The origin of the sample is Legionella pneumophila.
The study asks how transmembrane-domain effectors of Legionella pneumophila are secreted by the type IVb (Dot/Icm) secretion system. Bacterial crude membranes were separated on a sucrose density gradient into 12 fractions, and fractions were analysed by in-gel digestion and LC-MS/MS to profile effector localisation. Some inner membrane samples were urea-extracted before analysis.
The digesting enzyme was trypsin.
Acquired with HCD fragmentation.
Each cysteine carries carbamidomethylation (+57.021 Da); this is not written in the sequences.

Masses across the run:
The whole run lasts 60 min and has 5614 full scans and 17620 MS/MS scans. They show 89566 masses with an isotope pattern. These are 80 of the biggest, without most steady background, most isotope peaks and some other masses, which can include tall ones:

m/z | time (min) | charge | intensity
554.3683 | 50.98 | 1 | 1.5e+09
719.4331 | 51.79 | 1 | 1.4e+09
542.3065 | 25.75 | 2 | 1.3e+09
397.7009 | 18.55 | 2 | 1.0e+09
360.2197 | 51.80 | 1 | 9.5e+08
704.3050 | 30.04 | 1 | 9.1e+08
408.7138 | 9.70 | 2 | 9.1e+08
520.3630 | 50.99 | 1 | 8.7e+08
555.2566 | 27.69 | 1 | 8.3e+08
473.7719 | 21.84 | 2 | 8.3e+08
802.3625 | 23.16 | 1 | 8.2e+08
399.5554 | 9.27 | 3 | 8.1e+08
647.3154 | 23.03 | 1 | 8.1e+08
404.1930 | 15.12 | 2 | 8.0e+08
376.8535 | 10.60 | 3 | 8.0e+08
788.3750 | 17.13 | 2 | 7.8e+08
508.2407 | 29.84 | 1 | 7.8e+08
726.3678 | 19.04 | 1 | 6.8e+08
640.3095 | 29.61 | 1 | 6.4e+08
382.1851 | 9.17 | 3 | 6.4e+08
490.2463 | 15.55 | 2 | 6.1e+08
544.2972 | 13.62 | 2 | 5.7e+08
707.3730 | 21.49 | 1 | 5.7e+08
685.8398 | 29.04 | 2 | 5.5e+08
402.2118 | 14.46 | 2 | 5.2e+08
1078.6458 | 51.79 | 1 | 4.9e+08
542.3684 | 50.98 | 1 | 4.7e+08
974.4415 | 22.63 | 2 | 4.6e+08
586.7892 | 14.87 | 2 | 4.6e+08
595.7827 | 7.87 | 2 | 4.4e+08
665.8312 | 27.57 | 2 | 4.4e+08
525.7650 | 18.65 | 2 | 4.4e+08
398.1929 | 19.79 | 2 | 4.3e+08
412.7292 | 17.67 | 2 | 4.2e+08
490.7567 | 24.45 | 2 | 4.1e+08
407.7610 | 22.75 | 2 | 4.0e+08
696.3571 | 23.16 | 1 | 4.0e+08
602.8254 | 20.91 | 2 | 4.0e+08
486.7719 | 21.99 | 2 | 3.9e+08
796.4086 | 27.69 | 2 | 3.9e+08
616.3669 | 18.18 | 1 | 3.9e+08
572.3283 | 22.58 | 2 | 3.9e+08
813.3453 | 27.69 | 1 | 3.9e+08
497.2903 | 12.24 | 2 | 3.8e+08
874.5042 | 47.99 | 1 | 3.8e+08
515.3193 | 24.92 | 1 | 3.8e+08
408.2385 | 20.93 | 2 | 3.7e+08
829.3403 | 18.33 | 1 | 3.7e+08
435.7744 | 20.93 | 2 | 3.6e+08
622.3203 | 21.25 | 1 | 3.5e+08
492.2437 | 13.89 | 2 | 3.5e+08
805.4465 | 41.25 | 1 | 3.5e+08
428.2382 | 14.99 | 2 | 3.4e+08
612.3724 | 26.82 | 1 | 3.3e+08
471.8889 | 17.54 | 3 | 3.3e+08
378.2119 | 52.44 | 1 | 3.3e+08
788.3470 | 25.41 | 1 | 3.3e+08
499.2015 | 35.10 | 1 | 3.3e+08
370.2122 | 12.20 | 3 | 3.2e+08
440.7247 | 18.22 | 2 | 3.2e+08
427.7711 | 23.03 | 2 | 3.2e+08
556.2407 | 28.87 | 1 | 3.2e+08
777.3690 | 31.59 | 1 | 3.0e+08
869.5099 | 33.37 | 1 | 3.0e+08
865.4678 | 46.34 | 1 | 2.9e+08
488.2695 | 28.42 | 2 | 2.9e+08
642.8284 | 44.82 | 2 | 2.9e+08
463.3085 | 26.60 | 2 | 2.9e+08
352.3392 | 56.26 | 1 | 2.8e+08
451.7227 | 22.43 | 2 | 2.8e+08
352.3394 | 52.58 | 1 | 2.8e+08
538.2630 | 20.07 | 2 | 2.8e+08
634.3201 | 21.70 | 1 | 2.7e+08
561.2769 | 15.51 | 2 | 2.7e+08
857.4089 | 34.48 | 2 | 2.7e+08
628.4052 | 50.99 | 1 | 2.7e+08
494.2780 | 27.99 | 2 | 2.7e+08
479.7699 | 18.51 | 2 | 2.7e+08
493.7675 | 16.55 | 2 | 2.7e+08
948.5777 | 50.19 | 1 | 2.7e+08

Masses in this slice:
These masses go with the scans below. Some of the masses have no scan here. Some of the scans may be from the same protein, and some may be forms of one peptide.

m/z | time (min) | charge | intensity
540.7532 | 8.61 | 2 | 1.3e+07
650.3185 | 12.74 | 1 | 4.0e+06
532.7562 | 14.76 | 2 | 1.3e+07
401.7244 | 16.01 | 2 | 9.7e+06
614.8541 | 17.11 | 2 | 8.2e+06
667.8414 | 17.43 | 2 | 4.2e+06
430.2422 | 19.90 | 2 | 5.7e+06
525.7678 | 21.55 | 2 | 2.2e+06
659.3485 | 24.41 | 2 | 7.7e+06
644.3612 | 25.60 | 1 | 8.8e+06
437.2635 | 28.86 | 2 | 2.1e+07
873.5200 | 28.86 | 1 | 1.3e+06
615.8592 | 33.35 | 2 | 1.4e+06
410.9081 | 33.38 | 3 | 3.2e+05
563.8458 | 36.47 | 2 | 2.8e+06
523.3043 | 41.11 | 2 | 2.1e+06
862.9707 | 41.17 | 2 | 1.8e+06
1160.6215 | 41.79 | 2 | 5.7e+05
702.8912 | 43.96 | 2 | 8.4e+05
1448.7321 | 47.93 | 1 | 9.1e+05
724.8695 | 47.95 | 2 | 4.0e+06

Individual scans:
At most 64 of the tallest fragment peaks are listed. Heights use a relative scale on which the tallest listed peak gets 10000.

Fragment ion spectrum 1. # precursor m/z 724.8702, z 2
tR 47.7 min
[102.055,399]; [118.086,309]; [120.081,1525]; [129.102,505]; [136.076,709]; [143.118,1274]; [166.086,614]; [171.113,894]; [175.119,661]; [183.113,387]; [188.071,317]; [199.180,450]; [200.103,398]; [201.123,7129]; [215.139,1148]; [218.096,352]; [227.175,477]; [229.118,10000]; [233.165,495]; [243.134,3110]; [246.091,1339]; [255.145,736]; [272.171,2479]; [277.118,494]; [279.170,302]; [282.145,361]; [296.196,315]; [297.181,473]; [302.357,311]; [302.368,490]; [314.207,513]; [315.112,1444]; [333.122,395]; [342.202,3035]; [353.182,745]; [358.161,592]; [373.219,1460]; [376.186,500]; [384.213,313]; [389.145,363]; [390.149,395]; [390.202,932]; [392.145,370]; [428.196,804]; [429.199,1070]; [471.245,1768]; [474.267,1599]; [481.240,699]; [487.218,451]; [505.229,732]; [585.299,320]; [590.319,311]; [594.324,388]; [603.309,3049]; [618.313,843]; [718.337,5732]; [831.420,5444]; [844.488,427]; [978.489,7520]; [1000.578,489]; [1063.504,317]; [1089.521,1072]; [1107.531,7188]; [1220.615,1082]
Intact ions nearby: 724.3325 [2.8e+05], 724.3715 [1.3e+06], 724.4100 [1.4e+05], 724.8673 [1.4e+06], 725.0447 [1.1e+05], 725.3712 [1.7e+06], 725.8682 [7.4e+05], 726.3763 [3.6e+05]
ID: DLIEFIDETTPR, probability 99%
Matched peaks:
102.055	immonium E
120.081	immonium F
175.119	y1
199.180	internal LI-CO
201.123	a2
215.139	internal IE-CO
227.175	internal LI
229.118	b2
243.134	internal IE
255.145	y2-NH3
272.171	y2
277.118	internal EF
314.207	a3
342.202	b3
358.161	internal IDE
373.219	y3
376.186	internal FID
390.202	internal IEF
429.199	internal ETTP
471.245	b4
474.267	y4
505.229	internal EFID
585.299	y5-H2O
590.319	a5
603.309	y5
618.313	b5
718.337	y6
831.420	y7
978.489	y8
1089.521	y9-H2O
1107.531	y9
1220.615	y10

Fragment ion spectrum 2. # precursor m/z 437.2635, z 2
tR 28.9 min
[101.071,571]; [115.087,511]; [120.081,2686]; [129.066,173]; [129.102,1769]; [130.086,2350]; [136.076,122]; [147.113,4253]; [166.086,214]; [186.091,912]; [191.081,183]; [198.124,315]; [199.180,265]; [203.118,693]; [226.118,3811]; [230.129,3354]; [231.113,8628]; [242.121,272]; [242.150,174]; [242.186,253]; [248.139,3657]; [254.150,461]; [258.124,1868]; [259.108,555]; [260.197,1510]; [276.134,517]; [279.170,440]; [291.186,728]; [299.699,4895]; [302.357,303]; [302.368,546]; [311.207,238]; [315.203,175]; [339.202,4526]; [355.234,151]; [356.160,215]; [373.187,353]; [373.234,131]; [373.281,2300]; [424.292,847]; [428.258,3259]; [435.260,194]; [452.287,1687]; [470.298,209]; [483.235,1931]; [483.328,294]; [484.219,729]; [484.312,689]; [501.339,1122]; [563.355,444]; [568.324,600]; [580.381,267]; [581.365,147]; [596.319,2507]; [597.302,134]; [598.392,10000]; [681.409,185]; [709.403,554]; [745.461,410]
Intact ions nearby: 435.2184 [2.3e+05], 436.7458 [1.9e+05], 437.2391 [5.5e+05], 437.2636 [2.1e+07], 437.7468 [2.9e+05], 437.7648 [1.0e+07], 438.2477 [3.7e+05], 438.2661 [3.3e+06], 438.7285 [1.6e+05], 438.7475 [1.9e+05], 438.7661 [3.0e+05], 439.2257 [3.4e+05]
ID: QFPQLIK, probability 99%
Matched peaks:
101.071	a1
120.081	immonium F
129.102	y1-H2O
130.086	y1-NH3
147.113	y1
198.124	internal PQ-CO
226.118	internal PQ
242.150	internal QL
242.186	y2-H2O
248.139	a2
258.124	b2-H2O
259.108	b2-NH3
260.197	y2
276.134	b2
291.186	y5-NH3^2
299.699	y5^2
339.202	internal PQL
355.234	internal QLI
356.160	b3-NH3
373.187	b3
373.234	y6^2
373.281	y3
428.258	precursor-H2O^2
452.287	internal PQLI
483.235	b4-H2O
483.328	y4-H2O
484.219	b4-NH3
484.312	y4-NH3
501.339	y4
581.365	y5-NH3
596.319	b5-H2O
597.302	b5-NH3
598.392	y5
709.403	b6-H2O
745.461	y6

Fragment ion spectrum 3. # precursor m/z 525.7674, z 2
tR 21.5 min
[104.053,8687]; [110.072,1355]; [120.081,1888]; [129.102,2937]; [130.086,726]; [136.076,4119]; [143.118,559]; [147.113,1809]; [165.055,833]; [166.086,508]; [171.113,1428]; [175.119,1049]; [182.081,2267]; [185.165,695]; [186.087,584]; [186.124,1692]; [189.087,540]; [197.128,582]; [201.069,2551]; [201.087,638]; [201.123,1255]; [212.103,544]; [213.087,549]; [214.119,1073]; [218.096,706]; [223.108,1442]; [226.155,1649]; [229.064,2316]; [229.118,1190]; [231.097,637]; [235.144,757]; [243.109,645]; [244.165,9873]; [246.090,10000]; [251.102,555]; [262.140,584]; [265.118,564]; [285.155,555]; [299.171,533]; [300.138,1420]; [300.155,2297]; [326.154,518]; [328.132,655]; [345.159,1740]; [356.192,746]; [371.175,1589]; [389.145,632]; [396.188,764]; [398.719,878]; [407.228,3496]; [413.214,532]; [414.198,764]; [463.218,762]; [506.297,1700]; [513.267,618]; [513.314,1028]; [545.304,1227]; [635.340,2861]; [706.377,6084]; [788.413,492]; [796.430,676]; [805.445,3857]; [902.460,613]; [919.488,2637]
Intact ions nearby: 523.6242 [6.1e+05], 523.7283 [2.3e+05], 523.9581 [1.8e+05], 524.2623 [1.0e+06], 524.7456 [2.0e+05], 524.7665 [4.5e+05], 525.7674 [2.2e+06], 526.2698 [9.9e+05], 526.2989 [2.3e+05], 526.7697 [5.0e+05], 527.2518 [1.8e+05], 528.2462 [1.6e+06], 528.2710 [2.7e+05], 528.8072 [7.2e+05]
ID: MNVAEVYPK, probability 99%
Matched peaks:
104.053	immonium M
129.102	y1-H2O
130.086	y1-NH3
136.076	immonium Y
143.118	internal VA-CO
147.113	y1
171.113	internal VA
186.124	internal NV-CO
201.087	internal AE
201.123	internal EV-CO
214.119	internal NV
218.096	a2
226.155	y2-H2O
229.064	b2-NH3
229.118	internal EV
244.165	y2
246.090	b2
285.155	internal NVA
300.155	internal VAE
328.132	b3-NH3
345.159	b3
407.228	y3
414.198	internal NVAE
463.218	internal AEVY
506.297	y4
635.340	y5
706.377	y6
788.413	y7-NH3
805.445	y7
902.460	y8-NH3
919.488	y8

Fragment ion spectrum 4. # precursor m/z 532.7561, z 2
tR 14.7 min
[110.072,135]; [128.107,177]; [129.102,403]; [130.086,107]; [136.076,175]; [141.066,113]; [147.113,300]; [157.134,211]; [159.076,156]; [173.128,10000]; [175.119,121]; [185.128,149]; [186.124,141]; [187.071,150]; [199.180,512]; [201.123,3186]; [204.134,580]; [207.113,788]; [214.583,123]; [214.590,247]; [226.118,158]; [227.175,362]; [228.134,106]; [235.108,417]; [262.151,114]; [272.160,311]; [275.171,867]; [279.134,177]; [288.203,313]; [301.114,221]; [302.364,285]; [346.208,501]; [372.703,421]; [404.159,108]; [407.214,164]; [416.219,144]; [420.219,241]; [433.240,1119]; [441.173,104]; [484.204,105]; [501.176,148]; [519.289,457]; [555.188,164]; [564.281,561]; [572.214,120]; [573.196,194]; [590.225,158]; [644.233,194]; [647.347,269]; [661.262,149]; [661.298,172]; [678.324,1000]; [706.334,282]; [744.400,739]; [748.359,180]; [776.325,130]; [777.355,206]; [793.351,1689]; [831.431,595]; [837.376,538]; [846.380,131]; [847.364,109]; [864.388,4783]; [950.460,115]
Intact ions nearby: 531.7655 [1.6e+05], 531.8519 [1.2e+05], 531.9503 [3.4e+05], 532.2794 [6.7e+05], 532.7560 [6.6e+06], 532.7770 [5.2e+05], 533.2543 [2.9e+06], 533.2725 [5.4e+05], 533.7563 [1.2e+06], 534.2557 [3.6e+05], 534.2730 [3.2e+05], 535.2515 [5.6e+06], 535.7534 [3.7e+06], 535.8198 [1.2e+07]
ID: SLADNMSAAGK, probability 99%
Matched peaks:
129.102	y1-H2O
130.086	y1-NH3
141.066	internal SA-H2O
147.113	y1
157.134	internal LA-CO
159.076	internal SA
173.128	a2
185.128	internal LA
186.124	y2-H2O
187.071	internal AD
201.123	b2
204.134	y2
272.160	b3
275.171	y3
301.114	internal ADN
346.208	y4
404.159	internal NMSA
416.219	y5-NH3
433.240	y5
484.204	b5-NH3
564.281	y6
661.298	y7-NH3
678.324	y7
776.325	y8-NH3
793.351	y8
846.380	y9-H2O
847.364	y9-NH3
864.388	y9

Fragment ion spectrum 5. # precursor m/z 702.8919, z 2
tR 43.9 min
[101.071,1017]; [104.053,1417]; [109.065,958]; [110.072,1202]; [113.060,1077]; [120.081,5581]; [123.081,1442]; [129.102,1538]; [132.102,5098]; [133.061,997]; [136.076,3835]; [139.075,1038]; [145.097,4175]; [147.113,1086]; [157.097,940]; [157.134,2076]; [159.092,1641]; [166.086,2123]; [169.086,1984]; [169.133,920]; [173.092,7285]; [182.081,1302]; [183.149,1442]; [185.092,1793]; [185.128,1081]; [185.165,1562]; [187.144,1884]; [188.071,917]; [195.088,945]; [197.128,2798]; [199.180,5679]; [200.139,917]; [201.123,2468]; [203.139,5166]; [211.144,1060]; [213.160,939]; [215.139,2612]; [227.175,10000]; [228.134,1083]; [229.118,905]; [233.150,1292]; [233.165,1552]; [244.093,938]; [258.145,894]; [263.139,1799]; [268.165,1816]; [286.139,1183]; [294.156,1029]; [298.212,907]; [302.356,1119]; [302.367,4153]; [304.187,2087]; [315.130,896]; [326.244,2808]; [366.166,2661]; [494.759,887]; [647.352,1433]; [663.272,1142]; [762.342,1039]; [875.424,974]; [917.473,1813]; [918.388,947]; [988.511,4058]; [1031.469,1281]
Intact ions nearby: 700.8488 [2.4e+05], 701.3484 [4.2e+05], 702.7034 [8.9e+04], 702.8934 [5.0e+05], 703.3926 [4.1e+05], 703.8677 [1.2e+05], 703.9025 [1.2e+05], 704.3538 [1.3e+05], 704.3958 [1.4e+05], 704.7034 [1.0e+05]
ID: LLVYGQDQAITAL, probability 99%
Matched peaks:
101.071	immonium Q
132.102	y1
136.076	immonium Y
185.128	y2-H2O
199.180	a2
203.139	y2
227.175	b2
304.187	y3
315.130	internal DQA
326.244	b3
917.473	b8
988.511	b9

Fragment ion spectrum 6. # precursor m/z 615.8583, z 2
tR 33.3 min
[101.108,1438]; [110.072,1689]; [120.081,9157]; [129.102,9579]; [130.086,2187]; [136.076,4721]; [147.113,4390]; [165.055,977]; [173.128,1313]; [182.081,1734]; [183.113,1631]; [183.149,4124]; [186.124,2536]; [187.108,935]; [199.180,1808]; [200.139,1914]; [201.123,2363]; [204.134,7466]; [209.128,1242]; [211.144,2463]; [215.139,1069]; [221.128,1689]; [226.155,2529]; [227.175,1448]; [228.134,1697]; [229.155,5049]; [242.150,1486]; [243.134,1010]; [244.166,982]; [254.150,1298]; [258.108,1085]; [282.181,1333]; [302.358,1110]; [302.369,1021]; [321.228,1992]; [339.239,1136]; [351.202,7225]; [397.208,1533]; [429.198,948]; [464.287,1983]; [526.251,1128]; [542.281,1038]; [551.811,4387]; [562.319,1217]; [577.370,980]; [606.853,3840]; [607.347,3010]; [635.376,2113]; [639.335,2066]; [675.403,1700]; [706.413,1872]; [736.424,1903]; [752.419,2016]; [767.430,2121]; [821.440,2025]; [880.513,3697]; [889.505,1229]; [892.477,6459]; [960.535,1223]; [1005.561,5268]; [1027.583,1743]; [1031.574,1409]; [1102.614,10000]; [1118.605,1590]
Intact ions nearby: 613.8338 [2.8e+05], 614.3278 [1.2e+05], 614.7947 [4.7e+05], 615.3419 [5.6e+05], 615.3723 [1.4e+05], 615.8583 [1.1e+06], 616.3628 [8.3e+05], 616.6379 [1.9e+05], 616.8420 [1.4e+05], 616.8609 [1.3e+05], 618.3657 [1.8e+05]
ID: KPLADELLFGK, probability 99%
Matched peaks:
101.108	a1
120.081	immonium F
129.102	y1-H2O
130.086	y1-NH3
147.113	y1
183.149	internal PL-CO
186.124	y2-H2O
187.108	y2-NH3
199.180	internal LL-CO
204.134	y2
209.128	b2-NH3
211.144	internal PL
215.139	internal EL-CO
226.155	b2
227.175	internal LL
243.134	internal EL
254.150	b5-H2O^2
282.181	internal PLA
321.228	b3-H2O
339.239	b3
351.202	y3
397.208	internal PLAD
429.198	internal LADE
464.287	y4
526.251	internal PLADE
551.811	y10^2
577.370	y5
606.853	precursor-H2O^2
607.347	precursor-NH3^2
639.335	internal PLADEL
706.413	y6
767.430	b7
821.440	y7
880.513	b8
892.477	y8
1005.561	y9
1027.583	b9
1102.614	y10

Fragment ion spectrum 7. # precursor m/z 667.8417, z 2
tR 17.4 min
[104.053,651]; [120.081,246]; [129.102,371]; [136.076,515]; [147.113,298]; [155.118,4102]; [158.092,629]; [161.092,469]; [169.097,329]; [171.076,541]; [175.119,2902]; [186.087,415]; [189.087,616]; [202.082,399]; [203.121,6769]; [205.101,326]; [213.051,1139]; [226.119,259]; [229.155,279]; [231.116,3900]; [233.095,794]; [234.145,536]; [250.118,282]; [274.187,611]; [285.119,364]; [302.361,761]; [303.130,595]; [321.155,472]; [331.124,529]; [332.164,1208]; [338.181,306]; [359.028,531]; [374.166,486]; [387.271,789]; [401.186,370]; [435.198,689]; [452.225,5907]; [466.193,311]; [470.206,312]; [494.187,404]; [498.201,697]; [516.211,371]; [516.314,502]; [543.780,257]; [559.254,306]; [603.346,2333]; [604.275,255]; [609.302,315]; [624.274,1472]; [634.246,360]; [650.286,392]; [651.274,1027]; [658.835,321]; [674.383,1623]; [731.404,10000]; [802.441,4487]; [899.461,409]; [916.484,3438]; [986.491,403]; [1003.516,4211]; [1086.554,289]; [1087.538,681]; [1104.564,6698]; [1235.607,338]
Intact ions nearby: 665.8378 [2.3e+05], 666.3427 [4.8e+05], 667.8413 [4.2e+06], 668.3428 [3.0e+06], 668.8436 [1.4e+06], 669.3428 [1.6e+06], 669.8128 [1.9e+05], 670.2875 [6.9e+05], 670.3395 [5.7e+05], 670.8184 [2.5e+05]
ID: VMTSNAGASELVR, probability 50%; or VMTSNAGASEIVR, probability 50%
These differ only by I and L, which have the same mass.
Matched peaks (top candidate):
104.053	immonium M
158.092	y1-NH3
161.092	internal TS-CO
171.076	internal TS-H2O
175.119	y1
186.087	internal NA
189.087	internal TS
202.082	internal SN
203.121	a2
205.101	internal MT-CO
231.116	b2
233.095	internal MT
274.187	y2
285.119	internal TSN-H2O
303.130	internal TSN
332.164	b3
374.166	internal TSNA
387.271	y3
401.186	b4-H2O
516.211	b5-NH3
516.314	y4
543.780	y11-H2O^2
603.346	y5
604.275	b6
609.302	y12-H2O^2
658.835	precursor-H2O^2
674.383	y6
731.404	y7
802.441	y8
899.461	y9-NH3
916.484	y9
986.491	y10-NH3
1003.516	y10
1086.554	y11-H2O
1087.538	y11-NH3
1104.564	y11
1235.607	y12

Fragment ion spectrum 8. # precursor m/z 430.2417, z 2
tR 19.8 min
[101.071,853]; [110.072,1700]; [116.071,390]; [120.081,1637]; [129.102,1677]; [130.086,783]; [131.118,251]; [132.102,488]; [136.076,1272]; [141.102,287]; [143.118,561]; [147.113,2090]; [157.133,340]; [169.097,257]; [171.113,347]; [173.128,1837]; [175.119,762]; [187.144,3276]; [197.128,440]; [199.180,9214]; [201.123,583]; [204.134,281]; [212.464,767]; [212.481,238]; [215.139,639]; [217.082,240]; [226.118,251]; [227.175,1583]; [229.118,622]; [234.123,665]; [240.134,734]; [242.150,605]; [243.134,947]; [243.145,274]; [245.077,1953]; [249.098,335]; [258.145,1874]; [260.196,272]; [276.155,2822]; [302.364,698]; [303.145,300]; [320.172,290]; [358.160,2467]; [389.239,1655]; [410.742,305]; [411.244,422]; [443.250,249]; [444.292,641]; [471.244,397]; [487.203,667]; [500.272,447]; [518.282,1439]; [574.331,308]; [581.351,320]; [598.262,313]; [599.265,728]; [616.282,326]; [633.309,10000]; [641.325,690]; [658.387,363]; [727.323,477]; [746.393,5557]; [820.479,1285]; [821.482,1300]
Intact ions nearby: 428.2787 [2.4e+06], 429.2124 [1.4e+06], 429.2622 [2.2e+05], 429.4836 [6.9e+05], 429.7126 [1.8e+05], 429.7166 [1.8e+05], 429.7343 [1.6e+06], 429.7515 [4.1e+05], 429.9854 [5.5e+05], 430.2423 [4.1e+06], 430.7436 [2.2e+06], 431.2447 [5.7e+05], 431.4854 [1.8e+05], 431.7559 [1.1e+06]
ID: LLDEIEK, probability 99%
Matched peaks:
129.102	y1-H2O
130.086	y1-NH3
147.113	y1
199.180	a2
201.123	internal LD-CO
215.139	internal EI-CO
217.082	internal DE-CO
227.175	b2
229.118	internal LD
243.134	internal EI
245.077	internal DE
258.145	y2-H2O
276.155	y2
358.160	internal LDE
389.239	y3
443.250	a4
471.244	b4
487.203	internal DEIE
500.272	y4-H2O
518.282	y4
616.282	y5-NH3
633.309	y5
746.393	y6

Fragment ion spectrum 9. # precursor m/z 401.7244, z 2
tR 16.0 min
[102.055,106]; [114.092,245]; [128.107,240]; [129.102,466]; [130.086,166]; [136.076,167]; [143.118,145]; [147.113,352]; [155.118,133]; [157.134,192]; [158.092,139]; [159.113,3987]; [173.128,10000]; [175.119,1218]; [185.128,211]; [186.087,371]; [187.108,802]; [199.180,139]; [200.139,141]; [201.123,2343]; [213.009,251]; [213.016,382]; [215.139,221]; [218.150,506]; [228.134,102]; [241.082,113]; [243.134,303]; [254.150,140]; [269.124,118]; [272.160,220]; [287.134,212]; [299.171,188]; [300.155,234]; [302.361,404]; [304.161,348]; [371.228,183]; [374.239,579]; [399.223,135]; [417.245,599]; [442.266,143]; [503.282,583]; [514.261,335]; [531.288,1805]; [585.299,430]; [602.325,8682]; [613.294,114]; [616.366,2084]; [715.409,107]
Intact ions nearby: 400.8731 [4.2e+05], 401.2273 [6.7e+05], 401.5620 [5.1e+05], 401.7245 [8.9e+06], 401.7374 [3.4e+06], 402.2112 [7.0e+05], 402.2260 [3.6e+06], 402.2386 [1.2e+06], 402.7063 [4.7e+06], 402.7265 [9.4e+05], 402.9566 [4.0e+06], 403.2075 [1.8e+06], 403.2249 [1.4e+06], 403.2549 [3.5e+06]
ID: SLANIER, probability 50%; or SLANLER, probability 50%
These differ only by I and L, which have the same mass.
Matched peaks (top candidate):
102.055	immonium E
157.134	internal LA-CO
158.092	y1-NH3
173.128	a2
175.119	y1
185.128	internal LA
186.087	internal AN
200.139	internal NI-CO
201.123	b2
215.139	internal IE-CO
228.134	internal NI
243.134	internal IE
254.150	b3-H2O
272.160	b3
287.134	y2-NH3
299.171	internal LAN
304.161	y2
417.245	y3
514.261	y4-NH3
531.288	y4
585.299	y5-NH3
602.325	y5
715.409	y6

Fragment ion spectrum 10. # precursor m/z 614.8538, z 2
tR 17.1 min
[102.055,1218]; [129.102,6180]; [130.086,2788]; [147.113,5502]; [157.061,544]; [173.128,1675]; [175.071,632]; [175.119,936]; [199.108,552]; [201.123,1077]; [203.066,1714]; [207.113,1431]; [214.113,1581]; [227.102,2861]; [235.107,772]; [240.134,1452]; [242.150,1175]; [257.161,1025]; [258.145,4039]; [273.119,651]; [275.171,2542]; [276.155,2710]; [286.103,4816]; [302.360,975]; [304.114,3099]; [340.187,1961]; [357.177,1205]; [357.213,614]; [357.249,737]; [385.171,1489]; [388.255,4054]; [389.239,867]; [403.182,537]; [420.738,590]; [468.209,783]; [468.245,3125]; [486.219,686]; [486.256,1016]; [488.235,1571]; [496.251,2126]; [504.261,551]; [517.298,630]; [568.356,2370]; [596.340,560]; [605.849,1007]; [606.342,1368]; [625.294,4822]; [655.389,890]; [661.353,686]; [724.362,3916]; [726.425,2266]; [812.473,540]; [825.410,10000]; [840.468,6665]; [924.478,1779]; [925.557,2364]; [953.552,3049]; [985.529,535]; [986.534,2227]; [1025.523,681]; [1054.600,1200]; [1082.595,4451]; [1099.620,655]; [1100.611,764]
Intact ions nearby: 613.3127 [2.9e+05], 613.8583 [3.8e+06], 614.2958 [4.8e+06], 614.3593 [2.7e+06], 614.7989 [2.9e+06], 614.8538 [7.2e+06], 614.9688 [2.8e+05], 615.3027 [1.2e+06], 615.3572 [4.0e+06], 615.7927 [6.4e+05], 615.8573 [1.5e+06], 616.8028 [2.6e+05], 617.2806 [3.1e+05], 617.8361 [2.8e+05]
ID: RLNAISANLEK, probability 99%
Matched peaks:
102.055	immonium E
129.102	y1-H2O
130.086	y1-NH3
147.113	y1
258.145	y2-H2O
273.119	internal SAN
276.155	y2
357.177	internal NLE
389.239	y3
420.738	b8^2
486.256	y4-NH3
568.356	b5
605.849	precursor-H2O^2
606.342	precursor-NH3^2
655.389	b6
661.353	y6
726.425	b7
812.473	a8
840.468	b8
925.557	a9
953.552	b9
1054.600	a10
1082.595	b10

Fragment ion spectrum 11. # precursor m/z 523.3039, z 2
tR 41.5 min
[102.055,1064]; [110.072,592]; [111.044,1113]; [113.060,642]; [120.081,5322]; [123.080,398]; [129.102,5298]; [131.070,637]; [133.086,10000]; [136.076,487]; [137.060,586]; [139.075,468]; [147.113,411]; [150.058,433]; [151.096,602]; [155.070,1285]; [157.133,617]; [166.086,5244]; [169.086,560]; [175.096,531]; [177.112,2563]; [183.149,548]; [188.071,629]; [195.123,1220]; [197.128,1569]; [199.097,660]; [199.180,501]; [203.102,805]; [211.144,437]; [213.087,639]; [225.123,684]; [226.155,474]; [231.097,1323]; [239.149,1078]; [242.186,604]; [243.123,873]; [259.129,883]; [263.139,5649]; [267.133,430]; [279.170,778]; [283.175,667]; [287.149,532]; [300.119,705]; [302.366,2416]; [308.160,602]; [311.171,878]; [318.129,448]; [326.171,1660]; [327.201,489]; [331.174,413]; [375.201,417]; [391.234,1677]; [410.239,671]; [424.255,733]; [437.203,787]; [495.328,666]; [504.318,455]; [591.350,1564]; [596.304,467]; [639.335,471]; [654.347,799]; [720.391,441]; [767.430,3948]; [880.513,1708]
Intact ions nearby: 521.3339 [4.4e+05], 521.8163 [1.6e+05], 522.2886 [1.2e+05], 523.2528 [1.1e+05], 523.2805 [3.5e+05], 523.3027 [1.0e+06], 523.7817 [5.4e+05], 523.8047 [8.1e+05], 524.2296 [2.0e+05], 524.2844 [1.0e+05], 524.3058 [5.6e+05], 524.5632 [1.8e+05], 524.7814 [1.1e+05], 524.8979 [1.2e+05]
Compared with scan 6, this peptide measures about 185.11 Da lighter. Recurring here: scan 6's b2, b7 and b8. Moved by the same mass: scan 6's y4 to 279.170 (y2 here).
ID: KPLADELLF, probability 90%
Matched peaks:
102.055	immonium E
120.081	immonium F
166.086	y1
197.128	b4-NH3^2
226.155	b2
279.170	y2
639.335	internal PLADEL
654.347	b6
767.430	b7
880.513	b8

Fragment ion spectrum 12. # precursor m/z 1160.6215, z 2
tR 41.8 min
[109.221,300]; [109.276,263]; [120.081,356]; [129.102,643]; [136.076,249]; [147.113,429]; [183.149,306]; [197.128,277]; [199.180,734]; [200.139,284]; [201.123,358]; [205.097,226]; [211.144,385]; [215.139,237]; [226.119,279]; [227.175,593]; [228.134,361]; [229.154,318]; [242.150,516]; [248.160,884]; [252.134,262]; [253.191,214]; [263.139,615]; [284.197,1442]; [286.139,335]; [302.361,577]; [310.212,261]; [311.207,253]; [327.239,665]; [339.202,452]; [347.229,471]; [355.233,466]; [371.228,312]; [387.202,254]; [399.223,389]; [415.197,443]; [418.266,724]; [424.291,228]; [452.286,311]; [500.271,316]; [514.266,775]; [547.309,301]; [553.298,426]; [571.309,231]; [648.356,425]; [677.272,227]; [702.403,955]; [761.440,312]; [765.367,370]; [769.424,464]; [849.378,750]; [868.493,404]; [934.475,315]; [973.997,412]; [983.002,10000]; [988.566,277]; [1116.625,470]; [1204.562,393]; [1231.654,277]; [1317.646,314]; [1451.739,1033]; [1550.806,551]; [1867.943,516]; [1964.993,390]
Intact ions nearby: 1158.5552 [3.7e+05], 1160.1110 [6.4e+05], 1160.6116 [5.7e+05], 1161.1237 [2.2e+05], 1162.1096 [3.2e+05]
ID: LIGAPPGYVGYDQGGLLTEAVTK at M+1, probability 99%
Matched peaks:
129.102	y1-H2O
136.076	immonium Y
147.113	y1
197.128	internal LT-H2O
199.180	a2
201.123	internal VT
215.139	internal LT
226.119	internal GAP
227.175	b2
228.134	internal GGL
242.150	internal IGA
248.160	y2
252.134	internal PPG
263.139	internal YV
284.197	b3
327.239	a4
339.202	internal IGAP
347.229	y3
355.233	b4
415.197	internal PPGY
418.266	y4
424.291	a5
452.286	b5
514.266	internal PPGYV
547.309	y5
648.356	y6
761.440	y7
769.424	b8
868.493	b9
934.475	y18^2
973.997	y19-H2O^2
983.002	y19^2
988.566	y10
1116.625	y11
1231.654	y12
1451.739	y14
1550.806	y15
1867.943	y18
1964.993	y19

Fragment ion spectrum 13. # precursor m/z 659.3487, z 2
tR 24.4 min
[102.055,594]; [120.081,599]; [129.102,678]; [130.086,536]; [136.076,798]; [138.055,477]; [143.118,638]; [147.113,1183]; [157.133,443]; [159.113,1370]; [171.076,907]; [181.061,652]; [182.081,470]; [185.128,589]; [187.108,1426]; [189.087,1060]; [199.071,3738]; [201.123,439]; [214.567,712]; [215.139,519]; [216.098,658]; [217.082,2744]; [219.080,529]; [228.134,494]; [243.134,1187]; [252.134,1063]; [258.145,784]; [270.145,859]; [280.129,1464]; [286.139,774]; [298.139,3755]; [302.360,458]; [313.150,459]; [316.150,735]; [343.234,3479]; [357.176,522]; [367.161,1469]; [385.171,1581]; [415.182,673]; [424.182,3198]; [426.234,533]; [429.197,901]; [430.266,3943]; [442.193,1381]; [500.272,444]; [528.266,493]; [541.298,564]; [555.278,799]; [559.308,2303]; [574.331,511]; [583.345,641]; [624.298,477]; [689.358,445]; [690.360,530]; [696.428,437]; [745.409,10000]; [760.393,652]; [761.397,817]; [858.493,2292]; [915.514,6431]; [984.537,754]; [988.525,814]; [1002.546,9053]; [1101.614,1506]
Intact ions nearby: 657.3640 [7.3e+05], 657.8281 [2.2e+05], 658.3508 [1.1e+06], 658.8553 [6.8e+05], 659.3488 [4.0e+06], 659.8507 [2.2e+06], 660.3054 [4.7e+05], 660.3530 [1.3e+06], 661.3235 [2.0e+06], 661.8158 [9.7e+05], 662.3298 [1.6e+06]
ID: ESVSGLSVESPVK, probability 99%
Matched peaks:
102.055	a1
129.102	y1-H2O
130.086	y1-NH3
147.113	y1
159.113	internal SV-CO
187.108	internal SV
189.087	a2
199.071	b2-H2O
201.123	internal LS
217.082	b2
258.145	internal SGL
298.139	b3-H2O
316.150	b3
343.234	y3
385.171	b4-H2O
430.266	y4
442.193	b5-H2O
541.298	y5-H2O
555.278	b6-H2O
559.308	y5
745.409	y7
858.493	y8
915.514	y9
984.537	y10-H2O
1002.546	y10
1101.614	y11

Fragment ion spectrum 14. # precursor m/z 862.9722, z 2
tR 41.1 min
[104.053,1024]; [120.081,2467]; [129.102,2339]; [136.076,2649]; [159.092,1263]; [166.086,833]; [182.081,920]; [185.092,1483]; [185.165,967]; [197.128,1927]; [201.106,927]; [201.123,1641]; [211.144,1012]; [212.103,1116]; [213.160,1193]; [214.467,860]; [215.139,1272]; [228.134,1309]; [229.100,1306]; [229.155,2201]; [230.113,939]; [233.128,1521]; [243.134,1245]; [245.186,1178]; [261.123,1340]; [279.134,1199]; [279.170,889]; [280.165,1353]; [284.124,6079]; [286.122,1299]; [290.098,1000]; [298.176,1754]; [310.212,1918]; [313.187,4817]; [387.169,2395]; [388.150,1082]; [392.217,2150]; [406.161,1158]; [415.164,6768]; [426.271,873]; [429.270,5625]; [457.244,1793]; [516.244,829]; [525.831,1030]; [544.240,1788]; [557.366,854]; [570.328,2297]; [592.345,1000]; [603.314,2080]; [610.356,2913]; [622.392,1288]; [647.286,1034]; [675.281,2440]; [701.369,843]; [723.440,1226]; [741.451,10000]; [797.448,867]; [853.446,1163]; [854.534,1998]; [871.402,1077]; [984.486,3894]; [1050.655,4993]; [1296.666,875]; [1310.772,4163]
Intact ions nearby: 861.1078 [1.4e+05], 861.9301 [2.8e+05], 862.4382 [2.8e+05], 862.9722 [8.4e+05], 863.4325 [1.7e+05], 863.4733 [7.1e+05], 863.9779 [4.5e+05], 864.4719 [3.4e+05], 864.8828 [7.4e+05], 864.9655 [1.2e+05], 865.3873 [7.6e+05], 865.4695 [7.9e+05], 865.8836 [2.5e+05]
ID: MPGEPYPVIPSKPSLL, probability 99%
Matched peaks:
104.053	immonium M
136.076	immonium Y
185.092	internal PS
185.165	internal VI-CO
197.128	internal PV
201.106	a2
201.123	internal SL
211.144	internal IP
213.160	internal VI
229.100	b2
233.128	internal PY-CO
245.186	y2
261.123	internal PY
280.165	internal IPS-H2O
284.124	internal PGE
286.122	b3
298.176	internal IPS
310.212	internal PVI
313.187	internal PSK
387.169	a4
415.164	b4
426.271	internal IPSK
429.270	y4
457.244	internal PYPV
525.831	y10^2
544.240	internal PGEPY
557.366	y5
570.328	internal PYPVI
610.356	internal PSKPSL
622.392	internal PVIPSK
647.286	a6
675.281	b6
723.440	y7-H2O
741.451	y7
797.448	y15^2
854.534	y8
871.402	b8
984.486	b9
1050.655	y10
1296.666	b12
1310.772	y12

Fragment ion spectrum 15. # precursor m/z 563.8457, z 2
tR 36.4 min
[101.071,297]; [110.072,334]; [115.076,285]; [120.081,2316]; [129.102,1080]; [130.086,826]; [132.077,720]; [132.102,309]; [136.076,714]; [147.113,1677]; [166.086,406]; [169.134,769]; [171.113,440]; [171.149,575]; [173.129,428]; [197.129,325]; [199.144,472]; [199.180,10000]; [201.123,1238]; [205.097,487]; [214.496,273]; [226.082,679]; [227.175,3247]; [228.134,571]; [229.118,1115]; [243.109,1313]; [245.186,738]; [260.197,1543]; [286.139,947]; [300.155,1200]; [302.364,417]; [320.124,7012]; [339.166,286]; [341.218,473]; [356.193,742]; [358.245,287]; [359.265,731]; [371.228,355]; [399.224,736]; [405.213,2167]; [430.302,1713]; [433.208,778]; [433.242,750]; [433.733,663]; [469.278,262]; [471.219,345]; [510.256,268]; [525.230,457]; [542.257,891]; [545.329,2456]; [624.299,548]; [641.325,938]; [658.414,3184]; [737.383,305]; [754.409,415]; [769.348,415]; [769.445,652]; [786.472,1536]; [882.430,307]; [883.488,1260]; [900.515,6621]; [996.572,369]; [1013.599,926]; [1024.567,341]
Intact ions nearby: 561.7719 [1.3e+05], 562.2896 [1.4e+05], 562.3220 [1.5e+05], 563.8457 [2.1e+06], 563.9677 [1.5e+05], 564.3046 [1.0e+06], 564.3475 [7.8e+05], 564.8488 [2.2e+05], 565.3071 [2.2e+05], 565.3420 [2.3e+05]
ID: LLNQLDAVLK, probability 99%
Matched peaks:
101.071	immonium Q
129.102	y1-H2O
130.086	y1-NH3
147.113	y1
171.113	internal AV
199.180	a2
201.123	internal LD-CO
227.175	b2
228.134	internal LN
229.118	internal LD
243.109	internal NQ
260.197	y2
286.139	internal DAV
300.155	internal LDA
341.218	b3
356.193	internal LNQ
359.265	y3
399.224	internal LDAV
430.302	y4
469.278	b4
471.219	internal NQLD
545.329	y5
658.414	y6
769.445	y7-NH3
786.472	y7
883.488	y8-NH3
900.515	y8
996.572	y9-NH3
1013.599	y9

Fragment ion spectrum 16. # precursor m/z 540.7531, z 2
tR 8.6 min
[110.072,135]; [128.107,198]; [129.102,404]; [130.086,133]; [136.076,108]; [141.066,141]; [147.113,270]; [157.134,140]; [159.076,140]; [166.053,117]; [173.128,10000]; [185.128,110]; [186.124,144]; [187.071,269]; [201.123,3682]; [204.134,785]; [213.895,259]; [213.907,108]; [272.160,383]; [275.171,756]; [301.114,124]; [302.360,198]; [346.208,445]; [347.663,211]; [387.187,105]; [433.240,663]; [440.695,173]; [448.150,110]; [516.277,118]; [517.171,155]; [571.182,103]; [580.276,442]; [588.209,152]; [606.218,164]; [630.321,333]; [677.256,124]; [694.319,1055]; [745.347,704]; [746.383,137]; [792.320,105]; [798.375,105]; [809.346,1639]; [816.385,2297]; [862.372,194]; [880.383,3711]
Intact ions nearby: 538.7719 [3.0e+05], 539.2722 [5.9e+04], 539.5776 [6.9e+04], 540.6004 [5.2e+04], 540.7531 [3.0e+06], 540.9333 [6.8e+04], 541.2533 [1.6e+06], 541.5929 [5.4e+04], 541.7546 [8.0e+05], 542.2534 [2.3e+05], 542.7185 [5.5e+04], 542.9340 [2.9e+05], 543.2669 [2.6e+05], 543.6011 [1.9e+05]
Relative to scan 4, the neutral mass is about 15.99 Da heavier. The peaks in common include that scan's b2, b3, y1, y2, y3, y4 and y5. Moved by the same mass: that scan's y6 to 580.276, y7 to 694.319, y8 to 809.346, y9 to 880.383.
ID: SLADNM(ox)SAAGK, probability 99%
Matched peaks:
129.102	y1-H2O
130.086	y1-NH3
141.066	internal SA-H2O
147.113	y1
157.134	internal LA-CO
159.076	internal SA
173.128	a2
185.128	internal LA
186.124	y2-H2O
187.071	internal AD
201.123	b2
204.134	y2
272.160	b3
275.171	y3
301.114	internal ADN
346.208	y4
347.663	y7^2
387.187	b4
433.240	y5
440.695	y9^2
448.150	internal ADNM(ox)
516.277	y6-CH4SO
580.276	y6
630.321	y7-CH4SO
694.319	y7
745.347	y8-CH4SO
792.320	y8-NH3
809.346	y8
816.385	y9-CH4SO
862.372	y9-H2O
880.383	y9

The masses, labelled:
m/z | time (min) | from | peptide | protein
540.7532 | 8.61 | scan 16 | SLADNM(ox)SAAGK | MCE family protein (A0AAN5KQ56)
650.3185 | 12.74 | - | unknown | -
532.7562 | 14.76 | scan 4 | SLADNMSAAGK | MCE family protein (A0AAN5KQ56)
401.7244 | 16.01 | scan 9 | SLANIER (I or L uncertain) | MCE family protein (A0AAN5KQ56)
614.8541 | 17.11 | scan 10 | RLNAISANLEK | MCE family protein (A0AAN5KQ56)
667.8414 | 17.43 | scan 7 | VMTSNAGASELVR (I or L uncertain) | ATP binding protease component ClpA (Q5ZXB4)
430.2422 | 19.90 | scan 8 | LLDEIEK | ATP binding protease component ClpA (Q5ZXB4)
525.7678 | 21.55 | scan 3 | MNVAEVYPK | acpP
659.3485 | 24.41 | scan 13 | ESVSGLSVESPVK | MCE family protein (A0AAN5KQ56)
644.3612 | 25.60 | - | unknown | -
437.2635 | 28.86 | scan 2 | QFPQLIK | MCE family protein (A0AAN5KQ56)
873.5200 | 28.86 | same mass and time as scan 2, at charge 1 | QFPQLIK | MCE family protein (A0AAN5KQ56)
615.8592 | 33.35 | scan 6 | KPLADELLFGK | ATP binding protease component ClpA (Q5ZXB4)
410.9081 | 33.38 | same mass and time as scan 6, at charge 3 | KPLADELLFGK | ATP binding protease component ClpA (Q5ZXB4)
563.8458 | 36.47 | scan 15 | LLNQLDAVLK | MCE family protein (A0AAN5KQ56)
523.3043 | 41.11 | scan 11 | KPLADELLF | ATP binding protease component ClpA (Q5ZXB4)
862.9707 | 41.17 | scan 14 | MPGEPYPVIPSKPSLL | MCE family protein (A0AAN5KQ56)
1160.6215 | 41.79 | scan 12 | LIGAPPGYVGYDQGGLLTEAVTK at M+1 | ATP binding protease component ClpA (Q5ZXB4)
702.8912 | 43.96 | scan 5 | LLVYGQDQAITAL | ATP binding protease component ClpA (Q5ZXB4)
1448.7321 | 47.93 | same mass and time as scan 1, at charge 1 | DLIEFIDETTPR | ATP binding protease component ClpA (Q5ZXB4)
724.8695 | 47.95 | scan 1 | DLIEFIDETTPR | ATP binding protease component ClpA (Q5ZXB4)

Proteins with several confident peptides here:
- Scans 1, 5, 6, 7, 8, 11 and 12: 7 peptides of ATP binding protease component ClpA (cl, Q5ZXB4). These scans cover residues 59-70, 463-475, 538-560, 567-573, 607-619 and 719-729 of its 757 residues.
- Scans 2, 4, 9, 10, 13, 14, 15 and 16: 7 peptides of MCE family protein (I8Y58_001054, A0AAN5KQ56). These scans cover residues 46-58, 126-149, 177-183, 215-221, 232-242 and 272-282 of its 307 residues.